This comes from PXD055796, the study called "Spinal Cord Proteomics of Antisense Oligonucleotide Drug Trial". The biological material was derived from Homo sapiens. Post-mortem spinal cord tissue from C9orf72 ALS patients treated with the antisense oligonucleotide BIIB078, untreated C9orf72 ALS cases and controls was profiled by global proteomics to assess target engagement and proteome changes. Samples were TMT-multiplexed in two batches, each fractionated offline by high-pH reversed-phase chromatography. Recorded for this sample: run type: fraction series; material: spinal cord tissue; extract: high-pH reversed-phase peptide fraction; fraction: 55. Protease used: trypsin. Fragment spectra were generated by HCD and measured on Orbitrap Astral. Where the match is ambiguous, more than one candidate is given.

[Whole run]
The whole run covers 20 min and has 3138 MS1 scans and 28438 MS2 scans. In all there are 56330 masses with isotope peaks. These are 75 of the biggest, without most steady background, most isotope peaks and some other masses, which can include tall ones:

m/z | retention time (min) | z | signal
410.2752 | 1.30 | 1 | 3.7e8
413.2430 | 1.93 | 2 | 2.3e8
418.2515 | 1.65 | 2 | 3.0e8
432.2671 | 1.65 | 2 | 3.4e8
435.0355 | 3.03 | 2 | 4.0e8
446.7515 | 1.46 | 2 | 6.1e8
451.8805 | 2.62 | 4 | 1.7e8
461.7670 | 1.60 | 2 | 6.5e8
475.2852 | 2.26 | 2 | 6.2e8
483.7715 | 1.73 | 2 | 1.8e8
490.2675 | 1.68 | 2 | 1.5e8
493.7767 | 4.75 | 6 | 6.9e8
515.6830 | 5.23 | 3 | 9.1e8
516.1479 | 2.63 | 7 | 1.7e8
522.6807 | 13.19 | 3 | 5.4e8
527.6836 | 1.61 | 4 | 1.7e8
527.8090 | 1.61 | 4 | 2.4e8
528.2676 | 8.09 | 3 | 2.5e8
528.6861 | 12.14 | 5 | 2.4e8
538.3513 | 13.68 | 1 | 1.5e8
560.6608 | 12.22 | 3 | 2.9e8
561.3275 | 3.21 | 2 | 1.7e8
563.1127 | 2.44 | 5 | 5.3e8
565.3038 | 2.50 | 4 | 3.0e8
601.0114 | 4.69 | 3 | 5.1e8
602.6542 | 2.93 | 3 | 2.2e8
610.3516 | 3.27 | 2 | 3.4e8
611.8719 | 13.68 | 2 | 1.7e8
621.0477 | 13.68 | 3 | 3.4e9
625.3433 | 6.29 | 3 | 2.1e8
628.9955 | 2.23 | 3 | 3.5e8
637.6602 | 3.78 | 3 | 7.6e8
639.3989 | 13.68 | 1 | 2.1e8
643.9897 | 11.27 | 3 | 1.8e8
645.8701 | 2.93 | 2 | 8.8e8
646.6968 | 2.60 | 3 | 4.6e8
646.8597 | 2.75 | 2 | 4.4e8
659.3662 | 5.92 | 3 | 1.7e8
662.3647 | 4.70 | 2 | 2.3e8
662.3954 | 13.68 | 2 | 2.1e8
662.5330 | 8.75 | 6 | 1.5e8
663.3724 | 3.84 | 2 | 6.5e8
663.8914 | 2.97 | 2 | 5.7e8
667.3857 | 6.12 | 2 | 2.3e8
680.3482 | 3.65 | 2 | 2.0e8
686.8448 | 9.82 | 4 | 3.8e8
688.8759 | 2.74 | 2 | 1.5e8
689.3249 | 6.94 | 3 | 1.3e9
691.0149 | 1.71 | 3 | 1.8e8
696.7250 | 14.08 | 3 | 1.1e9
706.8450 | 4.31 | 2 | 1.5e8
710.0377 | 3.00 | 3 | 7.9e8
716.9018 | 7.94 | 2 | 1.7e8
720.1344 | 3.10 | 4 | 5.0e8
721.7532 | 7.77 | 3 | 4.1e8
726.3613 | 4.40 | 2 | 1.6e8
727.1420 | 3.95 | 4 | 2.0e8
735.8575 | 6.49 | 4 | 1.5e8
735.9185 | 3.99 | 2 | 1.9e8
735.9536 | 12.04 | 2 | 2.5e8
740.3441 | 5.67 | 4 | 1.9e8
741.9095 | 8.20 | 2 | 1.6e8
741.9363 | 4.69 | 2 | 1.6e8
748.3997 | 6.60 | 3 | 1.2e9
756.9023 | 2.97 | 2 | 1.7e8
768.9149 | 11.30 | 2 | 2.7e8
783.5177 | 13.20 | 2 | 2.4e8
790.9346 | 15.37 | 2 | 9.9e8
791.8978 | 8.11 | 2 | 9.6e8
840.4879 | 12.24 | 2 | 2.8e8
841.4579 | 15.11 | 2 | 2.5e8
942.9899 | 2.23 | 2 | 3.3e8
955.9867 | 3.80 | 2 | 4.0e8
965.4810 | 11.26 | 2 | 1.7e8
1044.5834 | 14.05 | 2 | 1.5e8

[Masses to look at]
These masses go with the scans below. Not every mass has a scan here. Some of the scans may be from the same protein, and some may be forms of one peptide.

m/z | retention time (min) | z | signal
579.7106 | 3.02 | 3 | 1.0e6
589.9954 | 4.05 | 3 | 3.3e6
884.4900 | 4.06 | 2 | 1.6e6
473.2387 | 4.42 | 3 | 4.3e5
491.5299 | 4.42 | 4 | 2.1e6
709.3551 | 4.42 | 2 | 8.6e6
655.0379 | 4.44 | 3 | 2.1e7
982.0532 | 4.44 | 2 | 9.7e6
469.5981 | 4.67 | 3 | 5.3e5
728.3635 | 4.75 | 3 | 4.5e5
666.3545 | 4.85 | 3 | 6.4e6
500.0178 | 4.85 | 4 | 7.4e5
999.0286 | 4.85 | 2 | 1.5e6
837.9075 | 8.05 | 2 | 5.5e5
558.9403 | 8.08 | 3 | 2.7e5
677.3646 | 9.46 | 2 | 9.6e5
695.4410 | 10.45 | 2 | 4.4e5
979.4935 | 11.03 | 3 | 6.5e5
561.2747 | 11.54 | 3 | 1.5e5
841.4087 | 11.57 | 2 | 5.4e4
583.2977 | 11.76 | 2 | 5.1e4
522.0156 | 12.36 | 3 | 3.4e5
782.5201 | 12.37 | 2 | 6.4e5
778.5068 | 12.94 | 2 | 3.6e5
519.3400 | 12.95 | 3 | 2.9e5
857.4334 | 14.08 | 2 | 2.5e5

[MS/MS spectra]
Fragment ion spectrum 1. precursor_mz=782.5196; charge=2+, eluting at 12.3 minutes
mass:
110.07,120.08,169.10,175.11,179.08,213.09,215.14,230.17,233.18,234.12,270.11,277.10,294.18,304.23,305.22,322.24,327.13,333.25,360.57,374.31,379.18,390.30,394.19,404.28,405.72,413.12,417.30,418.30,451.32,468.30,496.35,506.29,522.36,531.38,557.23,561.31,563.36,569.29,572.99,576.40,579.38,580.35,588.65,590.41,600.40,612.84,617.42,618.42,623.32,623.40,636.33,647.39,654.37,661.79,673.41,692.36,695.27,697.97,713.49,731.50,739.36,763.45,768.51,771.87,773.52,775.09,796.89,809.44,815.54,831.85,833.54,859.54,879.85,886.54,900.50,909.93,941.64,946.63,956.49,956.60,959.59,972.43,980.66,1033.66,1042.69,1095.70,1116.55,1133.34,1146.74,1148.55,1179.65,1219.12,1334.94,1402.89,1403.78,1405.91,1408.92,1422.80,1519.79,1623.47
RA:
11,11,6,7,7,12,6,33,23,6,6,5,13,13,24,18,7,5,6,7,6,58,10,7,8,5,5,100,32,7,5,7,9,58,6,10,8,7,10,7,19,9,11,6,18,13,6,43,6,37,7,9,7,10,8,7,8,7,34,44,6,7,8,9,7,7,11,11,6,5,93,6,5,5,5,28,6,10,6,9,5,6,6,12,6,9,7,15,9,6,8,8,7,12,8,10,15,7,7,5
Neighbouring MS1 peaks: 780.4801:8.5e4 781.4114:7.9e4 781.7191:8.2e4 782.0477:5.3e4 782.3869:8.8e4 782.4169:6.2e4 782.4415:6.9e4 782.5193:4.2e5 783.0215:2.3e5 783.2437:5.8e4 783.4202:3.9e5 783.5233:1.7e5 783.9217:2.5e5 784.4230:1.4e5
Best match: (tmtpro)-ILSLPITAK(tmtpro) (prob. 99%)
Source protein: Tenascin-R (TNR, Q92752)
Labelled peaks: 451.32 (y1+) | 522.36 (y2+) | 623.40 (y3+) | 833.54 (y5+) | 946.63 (y6+) | 1033.66 (y7+) | 1146.74 (y8+) | 418.30 (b1+) | 531.38 (b2+) | 618.42 (b3+) | 731.50 (b4+) | 941.64 (b6+) | 1042.69 (b7+) | 815.54 (y5-H2O+) | 600.40 (b3-H2O+) | 713.49 (b4-H2O+) | 1095.70 (b8-H2O+) | 390.30 (a1+) | 590.41 (a3+) | 773.52 (parent-H2O++) | 215.14 (internal IT) | 305.22 (tag ion)

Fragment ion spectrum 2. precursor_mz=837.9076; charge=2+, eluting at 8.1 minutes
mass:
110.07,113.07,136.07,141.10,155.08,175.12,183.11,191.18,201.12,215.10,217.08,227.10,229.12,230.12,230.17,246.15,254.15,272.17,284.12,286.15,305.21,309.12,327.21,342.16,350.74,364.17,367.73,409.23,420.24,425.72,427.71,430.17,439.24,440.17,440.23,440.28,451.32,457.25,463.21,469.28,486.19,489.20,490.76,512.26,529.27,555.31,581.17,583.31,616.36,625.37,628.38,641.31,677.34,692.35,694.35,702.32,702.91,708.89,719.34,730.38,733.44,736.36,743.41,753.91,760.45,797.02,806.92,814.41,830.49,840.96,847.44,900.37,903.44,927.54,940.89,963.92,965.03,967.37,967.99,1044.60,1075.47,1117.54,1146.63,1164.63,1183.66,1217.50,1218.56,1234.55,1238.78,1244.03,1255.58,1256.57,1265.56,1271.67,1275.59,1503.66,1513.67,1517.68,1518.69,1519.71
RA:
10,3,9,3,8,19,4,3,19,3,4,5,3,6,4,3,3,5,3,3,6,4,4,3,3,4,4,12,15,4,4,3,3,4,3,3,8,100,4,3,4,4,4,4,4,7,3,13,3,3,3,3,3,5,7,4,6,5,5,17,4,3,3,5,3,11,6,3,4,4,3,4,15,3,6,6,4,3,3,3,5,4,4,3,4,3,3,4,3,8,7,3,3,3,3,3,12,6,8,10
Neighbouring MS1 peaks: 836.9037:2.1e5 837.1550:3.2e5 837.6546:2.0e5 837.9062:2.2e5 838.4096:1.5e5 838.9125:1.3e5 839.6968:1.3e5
Best match: (tmtpro)-DYFPEFDGPQR (prob. 99%)
Source protein: Guanine nucleotide-binding protein subunit alpha-11 (GNA11, P29992)
Labelled peaks: 175.12 (y1+) | 457.25 (y4+) | 719.34 (y6+) | 1255.58 (y10+) | 420.24 (b1+) | 583.31 (b2+) | 730.38 (b3+) | 1218.56 (b7+) | 1275.59 (b8+) | 286.15 (y2-NH3+) | 439.24 (y4-H2O+) | 440.23 (y4-NH3+) | 702.32 (y6-NH3+) | 1075.47 (y9-NH3+) | 555.31 (a2+) | 136.07 (immonium Y) | 305.21 (tag ion)

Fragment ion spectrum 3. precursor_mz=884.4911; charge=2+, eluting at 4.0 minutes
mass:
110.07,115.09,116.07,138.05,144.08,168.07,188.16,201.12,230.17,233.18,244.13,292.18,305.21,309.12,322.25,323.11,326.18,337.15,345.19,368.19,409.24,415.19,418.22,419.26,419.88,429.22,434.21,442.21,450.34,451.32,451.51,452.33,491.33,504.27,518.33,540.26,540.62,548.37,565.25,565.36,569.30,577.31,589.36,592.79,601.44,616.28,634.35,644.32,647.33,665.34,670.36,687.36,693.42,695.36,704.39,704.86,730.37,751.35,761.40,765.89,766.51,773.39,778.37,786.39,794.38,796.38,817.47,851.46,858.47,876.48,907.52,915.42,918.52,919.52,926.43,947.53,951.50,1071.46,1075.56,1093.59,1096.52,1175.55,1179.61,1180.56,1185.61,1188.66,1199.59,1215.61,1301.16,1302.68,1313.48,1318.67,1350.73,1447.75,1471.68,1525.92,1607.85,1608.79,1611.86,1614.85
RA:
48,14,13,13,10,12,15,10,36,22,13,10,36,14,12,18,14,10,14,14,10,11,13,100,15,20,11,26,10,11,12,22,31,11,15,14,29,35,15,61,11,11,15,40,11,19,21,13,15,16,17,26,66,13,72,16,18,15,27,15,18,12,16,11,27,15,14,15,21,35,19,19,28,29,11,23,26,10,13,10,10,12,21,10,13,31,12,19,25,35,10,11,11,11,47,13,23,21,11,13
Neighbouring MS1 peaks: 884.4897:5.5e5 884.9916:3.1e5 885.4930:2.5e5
Best match: (tmtpro)-NVADLEEQNK(tmtpro) (prob. 99%)
Source protein: Microtubule cross-linking factor 3 (MTCL3, Q5TF21)
Labelled peaks: 451.32 (y1+) | 565.36 (y2+) | 693.42 (y3+) | 951.50 (y5+) | 1179.61 (y7+) | 419.26 (b1+) | 518.33 (b2+) | 589.36 (b3+) | 704.39 (b4+) | 817.47 (b5+) | 1075.56 (b7+) | 687.36 (b4-NH3+) | 1185.61 (b8-H2O+) | 305.21 (tag ion)

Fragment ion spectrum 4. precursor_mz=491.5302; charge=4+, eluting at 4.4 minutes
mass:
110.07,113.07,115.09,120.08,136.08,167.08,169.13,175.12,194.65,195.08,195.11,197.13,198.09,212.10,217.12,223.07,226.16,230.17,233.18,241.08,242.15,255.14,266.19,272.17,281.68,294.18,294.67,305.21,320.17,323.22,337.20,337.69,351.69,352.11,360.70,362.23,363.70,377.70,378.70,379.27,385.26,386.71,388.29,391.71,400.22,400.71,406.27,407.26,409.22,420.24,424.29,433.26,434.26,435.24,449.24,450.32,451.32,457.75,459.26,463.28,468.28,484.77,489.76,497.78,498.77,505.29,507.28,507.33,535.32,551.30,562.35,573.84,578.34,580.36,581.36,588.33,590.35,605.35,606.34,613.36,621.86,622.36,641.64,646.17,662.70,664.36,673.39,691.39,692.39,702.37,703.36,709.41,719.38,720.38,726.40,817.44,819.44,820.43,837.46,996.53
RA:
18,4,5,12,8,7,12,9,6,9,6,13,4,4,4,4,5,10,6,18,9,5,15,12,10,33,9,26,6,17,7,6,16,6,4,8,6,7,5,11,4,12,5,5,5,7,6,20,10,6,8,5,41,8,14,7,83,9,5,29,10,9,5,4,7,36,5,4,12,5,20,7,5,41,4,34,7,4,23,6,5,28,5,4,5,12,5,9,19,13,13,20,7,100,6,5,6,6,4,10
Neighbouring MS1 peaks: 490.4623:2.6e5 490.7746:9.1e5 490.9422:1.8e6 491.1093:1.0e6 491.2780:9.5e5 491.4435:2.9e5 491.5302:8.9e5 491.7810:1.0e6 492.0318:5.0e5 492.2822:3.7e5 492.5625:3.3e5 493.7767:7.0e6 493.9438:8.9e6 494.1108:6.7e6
Best match: (tmtpro)-EATNPPVIQEEK(tmtpro) (prob. 99%)
Source protein: Protein disulfide-isomerase A3 (PDIA3, P30101)
Labelled peaks: 451.32 (y1+) | 226.16 (y1++) | 580.36 (y2+) | 709.41 (y3+) | 837.46 (y4+) | 573.84 (y7++) | 622.36 (y8++) | 434.26 (b1+) | 505.29 (b2+) | 606.34 (b3+) | 720.38 (b4+) | 817.44 (b5+) | 562.35 (y2-H2O+) | 281.68 (y2-H2O++) | 691.39 (y3-H2O+) | 692.39 (y3-NH3+) | 820.43 (y4-NH3+) | 613.36 (y8-H2O++) | 588.33 (b3-H2O+) | 702.37 (b4-H2O+) | 703.36 (b4-NH3+) | 996.53 (b7-NH3+) | 578.34 (a3+) | 169.13 (internal PV-CO) | 195.11 (internal PP) | 197.13 (internal PV) | 212.10 (internal NP) | 242.15 (internal IQ) | 294.18 (internal PPV) | 407.26 (internal PPVI) | 535.32 (internal PPVIQ) | 664.36 (internal PPVIQE) | 305.21 (tag ion)

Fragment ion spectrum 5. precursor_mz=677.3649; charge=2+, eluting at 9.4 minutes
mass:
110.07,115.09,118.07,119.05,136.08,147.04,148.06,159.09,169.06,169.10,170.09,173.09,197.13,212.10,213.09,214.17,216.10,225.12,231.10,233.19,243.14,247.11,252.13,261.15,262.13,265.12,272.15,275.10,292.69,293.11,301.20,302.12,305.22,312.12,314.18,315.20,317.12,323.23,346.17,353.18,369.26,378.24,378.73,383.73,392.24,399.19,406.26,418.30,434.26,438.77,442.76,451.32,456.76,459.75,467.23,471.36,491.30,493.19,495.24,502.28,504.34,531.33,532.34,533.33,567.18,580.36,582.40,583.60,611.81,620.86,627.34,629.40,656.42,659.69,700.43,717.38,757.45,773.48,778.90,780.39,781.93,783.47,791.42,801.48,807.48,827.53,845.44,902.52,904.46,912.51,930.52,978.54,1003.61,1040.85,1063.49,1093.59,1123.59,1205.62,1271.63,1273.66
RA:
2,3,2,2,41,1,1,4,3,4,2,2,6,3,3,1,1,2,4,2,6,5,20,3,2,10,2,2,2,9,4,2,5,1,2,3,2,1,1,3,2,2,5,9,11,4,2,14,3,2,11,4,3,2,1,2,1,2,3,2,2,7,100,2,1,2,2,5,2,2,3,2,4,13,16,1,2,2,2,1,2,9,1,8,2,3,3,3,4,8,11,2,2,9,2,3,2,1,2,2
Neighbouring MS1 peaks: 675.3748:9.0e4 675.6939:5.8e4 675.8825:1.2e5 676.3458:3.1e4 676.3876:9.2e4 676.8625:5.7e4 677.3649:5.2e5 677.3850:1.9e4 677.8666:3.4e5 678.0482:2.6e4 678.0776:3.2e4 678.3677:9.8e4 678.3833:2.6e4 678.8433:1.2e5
Best match: (tmtpro)-LNPATEYEI (prob. 99%)
Source protein: Tenascin-R (TNR, Q92752)
Labelled peaks: 261.15 (y2+) | 418.30 (b1+) | 532.34 (b2+) | 629.40 (b3+) | 700.43 (b4+) | 801.48 (b5+) | 930.52 (b6+) | 1093.59 (b7+) | 243.14 (y2-H2O+) | 783.47 (b5-H2O+) | 912.51 (b6-H2O+) | 1205.62 (b8-NH3+) | 504.34 (a2+) | 169.10 (internal PA) | 173.09 (internal AT) | 212.10 (internal NP) | 213.09 (internal TE-H2O) | 231.10 (internal TE) | 265.12 (internal EY-CO) | 275.10 (internal EY-H2O) | 293.11 (internal EY) | 399.19 (internal PATE) | 136.08 (immonium Y) | 305.22 (tag ion)

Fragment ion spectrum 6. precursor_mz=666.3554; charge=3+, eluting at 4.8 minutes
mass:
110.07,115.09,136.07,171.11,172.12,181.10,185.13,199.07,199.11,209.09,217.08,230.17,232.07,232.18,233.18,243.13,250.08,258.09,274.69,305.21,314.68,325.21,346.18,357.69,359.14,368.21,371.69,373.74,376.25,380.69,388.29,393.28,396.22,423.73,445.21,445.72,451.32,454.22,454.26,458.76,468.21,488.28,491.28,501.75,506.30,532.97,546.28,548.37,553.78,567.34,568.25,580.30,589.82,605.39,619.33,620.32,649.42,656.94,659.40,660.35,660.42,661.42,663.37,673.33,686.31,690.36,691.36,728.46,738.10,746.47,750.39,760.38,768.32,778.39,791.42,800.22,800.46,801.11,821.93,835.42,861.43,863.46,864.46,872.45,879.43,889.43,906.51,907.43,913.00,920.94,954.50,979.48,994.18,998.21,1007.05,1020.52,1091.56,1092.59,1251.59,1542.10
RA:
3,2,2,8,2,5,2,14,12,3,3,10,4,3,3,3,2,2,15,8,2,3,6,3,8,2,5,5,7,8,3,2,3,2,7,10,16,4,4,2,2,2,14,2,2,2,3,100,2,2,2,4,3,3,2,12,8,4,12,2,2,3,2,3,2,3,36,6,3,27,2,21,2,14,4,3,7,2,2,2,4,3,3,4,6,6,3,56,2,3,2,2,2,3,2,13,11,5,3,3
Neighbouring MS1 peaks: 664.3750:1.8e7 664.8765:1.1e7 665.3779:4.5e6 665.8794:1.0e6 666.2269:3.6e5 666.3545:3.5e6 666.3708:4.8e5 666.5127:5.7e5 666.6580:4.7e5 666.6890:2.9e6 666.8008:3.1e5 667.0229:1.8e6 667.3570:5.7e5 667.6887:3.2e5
Best match: (tmtpro)-ADEASELAC(cam)PTPK(tmtpro) (prob. 99%)
Source protein: Fatty acid synthase (FASN, P49327)
Labelled peaks: 451.32 (y1+) | 548.37 (y2+) | 274.69 (y2++) | 649.42 (y3+) | 325.21 (y3++) | 746.47 (y4+) | 373.74 (y4++) | 906.51 (y5+) | 376.25 (b1+) | 491.28 (b2+) | 620.32 (b3+) | 691.36 (b4+) | 778.39 (b5+) | 907.43 (b6+) | 1020.52 (b7+) | 1091.56 (b8+) | 1251.59 (b9+) | 728.46 (y4-H2O+) | 760.38 (b5-H2O+) | 889.43 (b6-H2O+) | 663.37 (a4+) | 750.39 (a5+) | 879.43 (a6+) | 660.35 (parent-H2O+++) | 171.11 (internal PT-CO) | 181.10 (internal PT-H2O) | 185.13 (internal LA) | 199.07 (internal SE-H2O) | 199.11 (internal PT) | 217.08 (internal SE) | 232.07 (internal AC(cam)) | 243.13 (internal EL) | 258.09 (internal C(cam)P) | 359.14 (internal C(cam)PT) | 305.21 (tag ion) | 172.12 (internal PT-CO isotope)

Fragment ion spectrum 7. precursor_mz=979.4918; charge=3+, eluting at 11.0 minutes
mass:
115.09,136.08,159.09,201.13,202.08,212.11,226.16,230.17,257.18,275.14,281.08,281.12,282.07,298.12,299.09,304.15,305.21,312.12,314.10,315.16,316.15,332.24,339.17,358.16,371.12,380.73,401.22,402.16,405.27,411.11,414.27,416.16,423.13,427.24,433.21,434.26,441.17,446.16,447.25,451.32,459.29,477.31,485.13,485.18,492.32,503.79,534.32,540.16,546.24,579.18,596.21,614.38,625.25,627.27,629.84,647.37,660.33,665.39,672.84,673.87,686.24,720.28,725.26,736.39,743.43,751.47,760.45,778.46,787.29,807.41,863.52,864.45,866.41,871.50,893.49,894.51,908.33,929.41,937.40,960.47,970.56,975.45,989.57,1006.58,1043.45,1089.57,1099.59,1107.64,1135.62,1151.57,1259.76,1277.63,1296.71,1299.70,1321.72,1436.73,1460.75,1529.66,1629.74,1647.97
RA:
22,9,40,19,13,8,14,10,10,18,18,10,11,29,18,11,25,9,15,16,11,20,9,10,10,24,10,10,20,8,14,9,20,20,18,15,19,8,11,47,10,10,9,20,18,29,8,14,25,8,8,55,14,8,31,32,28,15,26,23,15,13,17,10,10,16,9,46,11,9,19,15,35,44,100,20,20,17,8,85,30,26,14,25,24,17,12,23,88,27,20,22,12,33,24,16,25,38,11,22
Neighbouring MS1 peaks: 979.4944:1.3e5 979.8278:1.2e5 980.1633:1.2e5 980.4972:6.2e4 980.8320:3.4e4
Best match: (tmtpro)-TATSLDLEWDNSEAEVQEYK(tmtpro) (prob. 99%)
Source protein: Tenascin-R (TNR, Q92752)
Labelled peaks: 451.32 (y1+) | 226.16 (y1++) | 614.38 (y2+) | 743.43 (y3+) | 871.50 (y4+) | 970.56 (y5+) | 1099.59 (y6+) | 1299.70 (y8+) | 477.31 (b2+) | 665.39 (b4+) | 778.46 (b5+) | 893.49 (b6+) | 1006.58 (b7+) | 1135.62 (b8+) | 1321.72 (b9+) | 1436.73 (b10+) | 427.24 (y4-H2O++) | 459.29 (b2-H2O+) | 647.37 (b4-H2O+) | 760.45 (b5-H2O+) | 316.15 (internal SLD) | 358.16 (internal DLE) | 402.16 (internal NSEA) | 416.16 (internal WDN) | 446.16 (internal DNSE) | 136.08 (immonium Y) | 159.09 (immonium W) | 305.21 (tag ion)

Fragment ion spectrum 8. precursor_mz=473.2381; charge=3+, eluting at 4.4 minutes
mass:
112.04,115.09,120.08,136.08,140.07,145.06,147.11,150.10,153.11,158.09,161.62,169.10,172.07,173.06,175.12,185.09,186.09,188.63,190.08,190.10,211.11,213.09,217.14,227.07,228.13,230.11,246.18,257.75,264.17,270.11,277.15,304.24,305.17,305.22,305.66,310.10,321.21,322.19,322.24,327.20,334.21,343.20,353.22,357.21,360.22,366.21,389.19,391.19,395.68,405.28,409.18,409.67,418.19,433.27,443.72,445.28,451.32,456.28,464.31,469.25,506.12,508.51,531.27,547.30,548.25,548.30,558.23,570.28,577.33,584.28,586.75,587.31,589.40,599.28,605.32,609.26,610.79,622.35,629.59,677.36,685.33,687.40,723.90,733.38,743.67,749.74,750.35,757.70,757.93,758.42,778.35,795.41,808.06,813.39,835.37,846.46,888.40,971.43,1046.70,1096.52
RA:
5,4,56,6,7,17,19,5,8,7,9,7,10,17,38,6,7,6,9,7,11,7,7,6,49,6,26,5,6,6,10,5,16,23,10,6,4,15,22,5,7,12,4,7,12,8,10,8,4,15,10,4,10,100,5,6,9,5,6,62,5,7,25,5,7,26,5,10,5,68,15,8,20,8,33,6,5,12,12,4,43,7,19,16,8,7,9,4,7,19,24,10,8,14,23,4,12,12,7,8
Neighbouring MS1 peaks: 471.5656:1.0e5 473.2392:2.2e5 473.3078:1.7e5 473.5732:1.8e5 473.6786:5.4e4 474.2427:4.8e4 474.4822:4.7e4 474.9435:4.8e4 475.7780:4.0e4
Best match: (tmtpro)-QN(deam)GQTDFFR (prob. 99%)
Source protein: Tenascin-R (TNR, Q92752)
Labelled peaks: 175.12 (y1+) | 322.19 (y2+) | 469.25 (y3+) | 584.28 (y4+) | 685.33 (y5+) | 813.39 (y6+) | 433.27 (b1+) | 548.30 (b2+) | 605.32 (b3+) | 733.38 (b4+) | 1096.52 (b7+) | 158.09 (y1-NH3+) | 531.27 (b2-NH3+) | 587.31 (b3-H2O+) | 405.28 (a1+) | 577.33 (a3+) | 145.06 (internal N(deam)G-CO) | 173.06 (internal N(deam)G) | 186.09 (internal GQ) | 230.11 (internal QT) | 120.08 (immonium F) | 305.22 (tag ion)

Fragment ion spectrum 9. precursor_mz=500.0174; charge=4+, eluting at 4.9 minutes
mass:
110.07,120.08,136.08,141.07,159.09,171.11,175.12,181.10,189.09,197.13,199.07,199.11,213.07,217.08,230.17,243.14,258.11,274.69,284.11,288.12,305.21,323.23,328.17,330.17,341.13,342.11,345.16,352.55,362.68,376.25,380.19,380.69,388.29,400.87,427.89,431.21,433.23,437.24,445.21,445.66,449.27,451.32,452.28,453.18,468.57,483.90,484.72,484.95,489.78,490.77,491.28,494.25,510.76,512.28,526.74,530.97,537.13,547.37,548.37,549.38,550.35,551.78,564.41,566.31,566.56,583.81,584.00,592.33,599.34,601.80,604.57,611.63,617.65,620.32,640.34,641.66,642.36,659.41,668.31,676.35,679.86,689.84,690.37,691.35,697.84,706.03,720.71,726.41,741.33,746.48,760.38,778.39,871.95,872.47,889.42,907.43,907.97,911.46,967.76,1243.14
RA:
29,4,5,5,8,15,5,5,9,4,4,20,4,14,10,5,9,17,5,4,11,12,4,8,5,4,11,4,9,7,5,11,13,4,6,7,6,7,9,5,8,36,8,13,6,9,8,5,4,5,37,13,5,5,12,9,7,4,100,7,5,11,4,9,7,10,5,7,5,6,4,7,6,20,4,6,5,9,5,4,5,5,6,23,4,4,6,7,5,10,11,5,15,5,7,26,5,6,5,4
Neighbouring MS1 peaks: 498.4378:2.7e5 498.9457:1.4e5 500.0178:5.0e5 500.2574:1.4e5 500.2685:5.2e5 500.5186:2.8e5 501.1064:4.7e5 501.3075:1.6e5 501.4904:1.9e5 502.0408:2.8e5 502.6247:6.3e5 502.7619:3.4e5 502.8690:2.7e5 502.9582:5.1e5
Same neutral mass as scan 6, at another charge and at about the same time. Recurring here: that scan's b3+, b4+, b5+, b6+, y1+, y2+, y2++ and y4+.
Best match: (tmtpro)-ADEASELAC(cam)PTPK(tmtpro) (prob. 99%)
Source protein: Fatty acid synthase (FASN, P49327)
Labelled peaks: 451.32 (y1+) | 548.37 (y2+) | 274.69 (y2++) | 746.48 (y4+) | 376.25 (b1+) | 491.28 (b2+) | 620.32 (b3+) | 691.35 (b4+) | 778.39 (b5+) | 907.43 (b6+) | 760.38 (b5-H2O+) | 889.42 (b6-H2O+) | 592.33 (a3+) | 330.17 (internal SEL) | 345.16 (internal LAC(cam)) | 305.21 (tag ion)

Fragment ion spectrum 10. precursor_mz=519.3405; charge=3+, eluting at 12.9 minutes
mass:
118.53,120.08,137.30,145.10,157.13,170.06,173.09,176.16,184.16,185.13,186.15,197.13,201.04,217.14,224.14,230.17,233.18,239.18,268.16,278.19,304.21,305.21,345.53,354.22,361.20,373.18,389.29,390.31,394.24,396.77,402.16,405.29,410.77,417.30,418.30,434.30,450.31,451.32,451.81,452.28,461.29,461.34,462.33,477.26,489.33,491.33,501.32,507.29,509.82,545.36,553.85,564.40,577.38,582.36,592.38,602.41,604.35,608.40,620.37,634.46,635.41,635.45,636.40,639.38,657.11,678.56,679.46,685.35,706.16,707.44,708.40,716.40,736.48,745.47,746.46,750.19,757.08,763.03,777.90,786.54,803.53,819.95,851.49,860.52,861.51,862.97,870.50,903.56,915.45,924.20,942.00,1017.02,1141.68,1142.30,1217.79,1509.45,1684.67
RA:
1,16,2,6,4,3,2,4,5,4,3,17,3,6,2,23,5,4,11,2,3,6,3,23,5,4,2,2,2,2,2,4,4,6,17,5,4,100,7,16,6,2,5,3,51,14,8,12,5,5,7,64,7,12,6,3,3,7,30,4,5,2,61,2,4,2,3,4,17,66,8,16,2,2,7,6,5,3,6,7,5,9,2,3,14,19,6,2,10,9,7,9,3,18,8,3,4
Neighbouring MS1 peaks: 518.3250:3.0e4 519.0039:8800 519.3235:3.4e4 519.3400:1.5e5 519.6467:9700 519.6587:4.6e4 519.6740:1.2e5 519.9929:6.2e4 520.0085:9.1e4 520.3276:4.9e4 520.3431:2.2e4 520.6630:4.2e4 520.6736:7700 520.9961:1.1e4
Best match: (tmtpro)-IAFAITAIK(tmtpro) (prob. 99%)
Source protein: Small ribosomal subunit protein uS13 (RPS18, P62269)
Labelled peaks: 451.32 (y1+) | 564.40 (y2+) | 635.45 (y3+) | 736.48 (y4+) | 418.30 (b1+) | 489.33 (b2+) | 636.40 (b3+) | 707.44 (b4+) | 434.30 (y1-NH3+) | 451.81 (y6-H2O++) | 903.56 (b6-H2O+) | 390.31 (a1+) | 461.34 (a2+) | 608.40 (a3+) | 145.10 (internal TA-CO) | 157.13 (internal AI-CO) | 173.09 (internal TA) | 185.13 (internal AI) | 120.08 (immonium F) | 305.21 (tag ion)

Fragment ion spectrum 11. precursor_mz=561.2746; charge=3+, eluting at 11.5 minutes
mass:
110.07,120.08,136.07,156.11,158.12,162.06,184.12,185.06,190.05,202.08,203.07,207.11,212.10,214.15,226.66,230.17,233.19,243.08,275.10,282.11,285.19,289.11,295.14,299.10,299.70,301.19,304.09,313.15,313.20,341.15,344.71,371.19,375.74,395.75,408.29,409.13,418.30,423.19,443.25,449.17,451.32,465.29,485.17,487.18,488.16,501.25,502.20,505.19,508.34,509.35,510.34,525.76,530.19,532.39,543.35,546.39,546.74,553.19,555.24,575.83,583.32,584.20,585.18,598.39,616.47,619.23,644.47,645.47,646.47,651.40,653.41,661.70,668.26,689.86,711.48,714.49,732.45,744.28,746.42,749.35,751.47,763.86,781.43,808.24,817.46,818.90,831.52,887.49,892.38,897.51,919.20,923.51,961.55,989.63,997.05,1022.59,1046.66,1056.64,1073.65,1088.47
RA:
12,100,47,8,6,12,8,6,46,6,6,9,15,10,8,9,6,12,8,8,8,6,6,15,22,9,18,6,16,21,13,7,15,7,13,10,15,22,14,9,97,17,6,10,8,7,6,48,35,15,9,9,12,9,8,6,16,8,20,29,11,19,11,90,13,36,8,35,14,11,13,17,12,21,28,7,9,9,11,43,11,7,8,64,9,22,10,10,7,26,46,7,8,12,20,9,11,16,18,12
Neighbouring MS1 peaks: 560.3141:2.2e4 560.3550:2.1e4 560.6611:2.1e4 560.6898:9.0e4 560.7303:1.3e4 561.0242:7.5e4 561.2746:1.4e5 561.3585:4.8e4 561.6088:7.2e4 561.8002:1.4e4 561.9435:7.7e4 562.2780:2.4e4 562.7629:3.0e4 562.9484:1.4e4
Best match: (ac)-M(ox)NPEYDYLFK(tmtpro) (prob. 99%)
Source protein: Ras-related protein Rab-1A (RAB1A, P62820) (or a close relative)
Labelled peaks: 451.32 (y1+) | 598.39 (y2+) | 299.70 (y2++) | 711.48 (y3+) | 689.86 (y8++) | 190.05 (b1+) | 304.09 (b2+) | 530.19 (b4+) | 744.28 (b6-CH4SO+) | 162.06 (a1+) | 502.20 (a4+) | 341.15 (internal NPE) | 505.19 (internal PEYD) | 555.24 (internal YDYL) | 668.26 (internal PEYDY) | 120.08 (immonium F) | 136.07 (immonium Y)

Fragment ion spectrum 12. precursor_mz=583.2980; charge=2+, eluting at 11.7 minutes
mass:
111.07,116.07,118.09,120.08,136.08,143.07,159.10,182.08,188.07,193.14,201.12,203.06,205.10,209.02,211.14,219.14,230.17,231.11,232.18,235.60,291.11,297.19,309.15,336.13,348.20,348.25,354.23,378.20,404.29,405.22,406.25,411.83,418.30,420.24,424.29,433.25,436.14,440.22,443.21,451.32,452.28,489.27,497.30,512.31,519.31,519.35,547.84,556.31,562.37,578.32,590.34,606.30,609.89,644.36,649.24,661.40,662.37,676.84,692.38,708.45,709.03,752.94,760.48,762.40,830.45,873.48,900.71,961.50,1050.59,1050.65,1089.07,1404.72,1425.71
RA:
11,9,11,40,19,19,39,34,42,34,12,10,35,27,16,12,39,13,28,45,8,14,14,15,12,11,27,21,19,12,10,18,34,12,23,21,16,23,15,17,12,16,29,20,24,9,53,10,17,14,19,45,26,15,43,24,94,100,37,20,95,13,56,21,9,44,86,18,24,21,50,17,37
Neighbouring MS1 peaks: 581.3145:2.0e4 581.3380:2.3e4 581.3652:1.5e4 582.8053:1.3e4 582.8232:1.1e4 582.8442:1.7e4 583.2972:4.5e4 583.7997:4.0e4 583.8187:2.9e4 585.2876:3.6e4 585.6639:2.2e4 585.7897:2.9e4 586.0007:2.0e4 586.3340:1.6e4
Best match: (tmtpro)-LEDPAMW (prob. 90%)
Source protein: Pro-neuropeptide Y (NPY, P01303)
Labelled peaks: 205.10 (y1+) | 336.13 (y2+) | 418.30 (b1+) | 662.37 (b3+) | 830.45 (b5+) | 961.50 (b6+) | 644.36 (b3-H2O+) | 519.35 (a2+)

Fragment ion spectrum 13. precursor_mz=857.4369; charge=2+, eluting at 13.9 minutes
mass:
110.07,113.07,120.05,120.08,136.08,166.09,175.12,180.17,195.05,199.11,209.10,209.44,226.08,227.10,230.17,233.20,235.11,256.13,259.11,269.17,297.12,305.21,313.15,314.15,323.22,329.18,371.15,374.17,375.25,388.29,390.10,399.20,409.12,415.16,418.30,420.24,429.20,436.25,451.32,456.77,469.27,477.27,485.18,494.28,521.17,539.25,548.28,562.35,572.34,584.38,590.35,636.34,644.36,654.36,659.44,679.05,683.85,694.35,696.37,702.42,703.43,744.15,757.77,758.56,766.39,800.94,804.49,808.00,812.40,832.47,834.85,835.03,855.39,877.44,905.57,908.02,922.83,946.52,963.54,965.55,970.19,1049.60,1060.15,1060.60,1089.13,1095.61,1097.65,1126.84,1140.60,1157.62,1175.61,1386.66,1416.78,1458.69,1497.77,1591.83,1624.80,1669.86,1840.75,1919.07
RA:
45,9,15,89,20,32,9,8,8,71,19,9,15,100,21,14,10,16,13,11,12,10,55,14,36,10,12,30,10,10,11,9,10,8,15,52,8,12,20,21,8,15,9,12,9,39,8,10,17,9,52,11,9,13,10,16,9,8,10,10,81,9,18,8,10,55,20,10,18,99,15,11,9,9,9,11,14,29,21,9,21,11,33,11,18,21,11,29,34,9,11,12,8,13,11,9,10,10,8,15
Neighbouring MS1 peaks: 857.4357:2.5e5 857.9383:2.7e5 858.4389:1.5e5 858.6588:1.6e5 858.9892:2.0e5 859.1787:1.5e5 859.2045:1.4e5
Best match: (tmtpro)-DGLLENQTPEFF (prob. 99%)
Source protein: Fatty acid synthase (FASN, P49327)
Labelled peaks: 166.09 (y1+) | 313.15 (y2+) | 539.25 (y4+) | 420.24 (b1+) | 477.27 (b2+) | 590.35 (b3+) | 703.43 (b4+) | 832.47 (b5+) | 946.52 (b6+) | 1175.61 (b8+) | 572.34 (b3-H2O+) | 1157.62 (b8-H2O+) | 562.35 (a3+) | 374.17 (internal PEF) | 120.08 (immonium F) | 305.21 (tag ion)

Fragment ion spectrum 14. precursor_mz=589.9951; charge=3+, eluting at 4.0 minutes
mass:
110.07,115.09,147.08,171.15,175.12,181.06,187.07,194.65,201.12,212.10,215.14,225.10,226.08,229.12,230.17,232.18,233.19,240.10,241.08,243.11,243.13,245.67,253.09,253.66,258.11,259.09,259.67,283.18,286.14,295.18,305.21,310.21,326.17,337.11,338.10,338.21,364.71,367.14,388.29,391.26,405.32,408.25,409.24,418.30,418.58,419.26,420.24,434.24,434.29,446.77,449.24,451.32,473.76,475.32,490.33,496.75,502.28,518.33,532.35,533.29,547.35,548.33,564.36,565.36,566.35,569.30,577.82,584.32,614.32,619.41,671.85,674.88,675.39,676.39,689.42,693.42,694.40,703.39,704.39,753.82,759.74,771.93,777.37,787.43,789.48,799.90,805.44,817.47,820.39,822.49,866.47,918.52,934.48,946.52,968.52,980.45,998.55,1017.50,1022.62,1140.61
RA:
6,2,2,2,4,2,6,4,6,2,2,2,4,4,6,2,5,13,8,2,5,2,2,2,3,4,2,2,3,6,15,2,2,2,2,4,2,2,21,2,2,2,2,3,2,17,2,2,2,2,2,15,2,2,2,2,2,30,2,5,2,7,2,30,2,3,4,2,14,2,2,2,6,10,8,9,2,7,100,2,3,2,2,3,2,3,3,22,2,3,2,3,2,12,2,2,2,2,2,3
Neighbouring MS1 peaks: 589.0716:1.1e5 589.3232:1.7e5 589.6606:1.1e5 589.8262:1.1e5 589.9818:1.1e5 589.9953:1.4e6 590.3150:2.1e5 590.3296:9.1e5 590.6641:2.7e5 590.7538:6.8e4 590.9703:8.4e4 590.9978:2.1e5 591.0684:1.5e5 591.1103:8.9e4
Same neutral mass as scan 3, in a different charge state and at about the same time. Shared peaks include scan 3's b1+, b2+, b4+, b5+, y1+, y2+ and y3+.
Best match: (tmtpro)-NVADLEEQNK(tmtpro) (prob. 99%)
Source protein: Microtubule cross-linking factor 3 (MTCL3, Q5TF21)
Labelled peaks: 451.32 (y1+) | 565.36 (y2+) | 283.18 (y2++) | 693.42 (y3+) | 419.26 (b1+) | 518.33 (b2+) | 704.39 (b4+) | 817.47 (b5+) | 946.52 (b6+) | 547.35 (y2-H2O+) | 548.33 (y2-NH3+) | 676.39 (y3-NH3+) | 805.44 (y4-NH3+) | 934.48 (y5-NH3+) | 391.26 (a1+) | 490.33 (a2+) | 789.48 (a5+) | 918.52 (a6+) | 584.32 (parent-NH3+++) | 187.07 (internal AD) | 201.12 (internal DL-CO) | 215.14 (internal LE-CO) | 229.12 (internal DL) | 240.10 (internal EQ-H2O) | 241.08 (internal EE-H2O) | 243.11 (internal QN) | 243.13 (internal LE) | 258.11 (internal EQ) | 259.09 (internal EE) | 286.14 (internal VAD) | 305.21 (tag ion)

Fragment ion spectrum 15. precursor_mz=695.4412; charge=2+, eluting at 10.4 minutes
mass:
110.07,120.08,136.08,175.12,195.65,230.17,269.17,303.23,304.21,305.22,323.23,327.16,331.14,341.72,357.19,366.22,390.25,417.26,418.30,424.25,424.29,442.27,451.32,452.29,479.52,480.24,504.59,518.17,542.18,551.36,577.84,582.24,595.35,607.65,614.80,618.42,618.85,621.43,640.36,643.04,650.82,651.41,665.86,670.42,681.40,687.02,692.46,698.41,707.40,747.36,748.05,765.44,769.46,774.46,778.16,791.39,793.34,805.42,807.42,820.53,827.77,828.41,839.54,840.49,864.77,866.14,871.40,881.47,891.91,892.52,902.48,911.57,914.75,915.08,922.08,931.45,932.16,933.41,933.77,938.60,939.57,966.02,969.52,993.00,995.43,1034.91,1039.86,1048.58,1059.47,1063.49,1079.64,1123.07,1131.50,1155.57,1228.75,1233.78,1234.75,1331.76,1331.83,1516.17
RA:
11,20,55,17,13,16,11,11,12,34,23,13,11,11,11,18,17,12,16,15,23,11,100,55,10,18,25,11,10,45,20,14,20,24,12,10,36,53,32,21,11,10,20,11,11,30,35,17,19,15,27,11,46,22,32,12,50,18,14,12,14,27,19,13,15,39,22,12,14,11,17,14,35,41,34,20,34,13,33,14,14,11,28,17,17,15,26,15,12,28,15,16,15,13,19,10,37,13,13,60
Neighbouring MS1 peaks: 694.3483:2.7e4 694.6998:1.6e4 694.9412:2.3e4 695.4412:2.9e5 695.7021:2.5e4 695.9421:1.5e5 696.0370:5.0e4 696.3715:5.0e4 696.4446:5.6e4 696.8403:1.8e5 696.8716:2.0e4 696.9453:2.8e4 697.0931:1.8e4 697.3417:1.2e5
Best match: (tmtpro)-FVFAAVK(tmtpro) (prob. 99%)
Source protein: Guanine nucleotide-binding protein subunit alpha-11 (GNA11, P29992) (or a close relative)
Labelled peaks: 451.32 (y1+) | 621.43 (y3+) | 692.46 (y4+) | 839.54 (y5+) | 938.60 (y6+) | 452.29 (b1+) | 551.36 (b2+) | 698.41 (b3+) | 769.46 (b4+) | 840.49 (b5+) | 939.57 (b6+) | 424.29 (a1+) | 670.42 (a3+) | 911.57 (a6+) | 120.08 (immonium F) | 305.22 (tag ion)

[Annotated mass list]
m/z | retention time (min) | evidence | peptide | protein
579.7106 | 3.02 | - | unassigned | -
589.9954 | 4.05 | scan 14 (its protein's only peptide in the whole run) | (tmtpro)-NVADLEEQNK(tmtpro) | MTCL3 (rests on one peptide)
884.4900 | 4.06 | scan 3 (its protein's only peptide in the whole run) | (tmtpro)-NVADLEEQNK(tmtpro) | MTCL3 (rests on one peptide)
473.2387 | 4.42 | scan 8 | (tmtpro)-QN(deam)GQTDFFR | TNR
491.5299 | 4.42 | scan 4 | (tmtpro)-EATNPPVIQEEK(tmtpro) | PDIA3
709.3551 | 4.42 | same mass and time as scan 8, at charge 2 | (tmtpro)-QN(deam)GQTDFFR | TNR
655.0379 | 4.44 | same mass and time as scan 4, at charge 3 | (tmtpro)-EATNPPVIQEEK(tmtpro) | PDIA3
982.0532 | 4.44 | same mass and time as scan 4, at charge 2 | (tmtpro)-EATNPPVIQEEK(tmtpro) | PDIA3
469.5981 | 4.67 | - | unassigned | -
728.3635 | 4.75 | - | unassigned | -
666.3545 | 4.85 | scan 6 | (tmtpro)-ADEASELAC(cam)PTPK(tmtpro) | FASN
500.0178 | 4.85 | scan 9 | (tmtpro)-ADEASELAC(cam)PTPK(tmtpro) | FASN
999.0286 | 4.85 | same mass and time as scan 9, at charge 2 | (tmtpro)-ADEASELAC(cam)PTPK(tmtpro) | FASN
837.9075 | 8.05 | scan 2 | (tmtpro)-DYFPEFDGPQR | GNA11
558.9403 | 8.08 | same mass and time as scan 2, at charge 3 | (tmtpro)-DYFPEFDGPQR | GNA11
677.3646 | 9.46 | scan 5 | (tmtpro)-LNPATEYEI | TNR
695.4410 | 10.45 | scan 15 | (tmtpro)-FVFAAVK(tmtpro) | GNA11 (or a close relative)
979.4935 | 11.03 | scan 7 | (tmtpro)-TATSLDLEWDNSEAEVQEYK(tmtpro) | TNR
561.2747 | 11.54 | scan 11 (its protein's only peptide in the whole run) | (ac)-M(ox)NPEYDYLFK(tmtpro) | RAB1A (or a close relative) (rests on one peptide)
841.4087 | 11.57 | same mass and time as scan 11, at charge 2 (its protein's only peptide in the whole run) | (ac)-M(ox)NPEYDYLFK(tmtpro) | RAB1A (or a close relative) (rests on one peptide)
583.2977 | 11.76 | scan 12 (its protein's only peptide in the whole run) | (tmtpro)-LEDPAMW | NPY (rests on one peptide)
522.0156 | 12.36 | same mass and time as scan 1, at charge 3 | (tmtpro)-ILSLPITAK(tmtpro) | TNR
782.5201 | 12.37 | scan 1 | (tmtpro)-ILSLPITAK(tmtpro) | TNR
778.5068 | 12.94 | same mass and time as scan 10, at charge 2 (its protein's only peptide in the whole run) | (tmtpro)-IAFAITAIK(tmtpro) | RPS18 (rests on one peptide)
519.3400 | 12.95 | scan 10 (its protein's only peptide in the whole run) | (tmtpro)-IAFAITAIK(tmtpro) | RPS18 (rests on one peptide)
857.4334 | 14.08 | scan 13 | (tmtpro)-DGLLENQTPEFF | FASN

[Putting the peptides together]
- Scans 1, 5, 7 and 8: 4 peptides of Tenascin-R (TNR, Q92752). These scans cover residues 402-410, 606-625, 923-931 and 1184-1192 of its 1358 residues.
- Scans 2 and 15: 2 peptides of Guanine nucleotide-binding protein subunit alpha-11 (GNA11, P29992). These scans cover residues 290-300 and 339-345 of its 359 residues. 1 of the peptides could also come from a close relative.
- Scans 6, 9 and 13: 2 peptides of Fatty acid synthase (FASN, P49327). These scans cover residues 1977-1988 and 2194-2206 of its 2511 residues.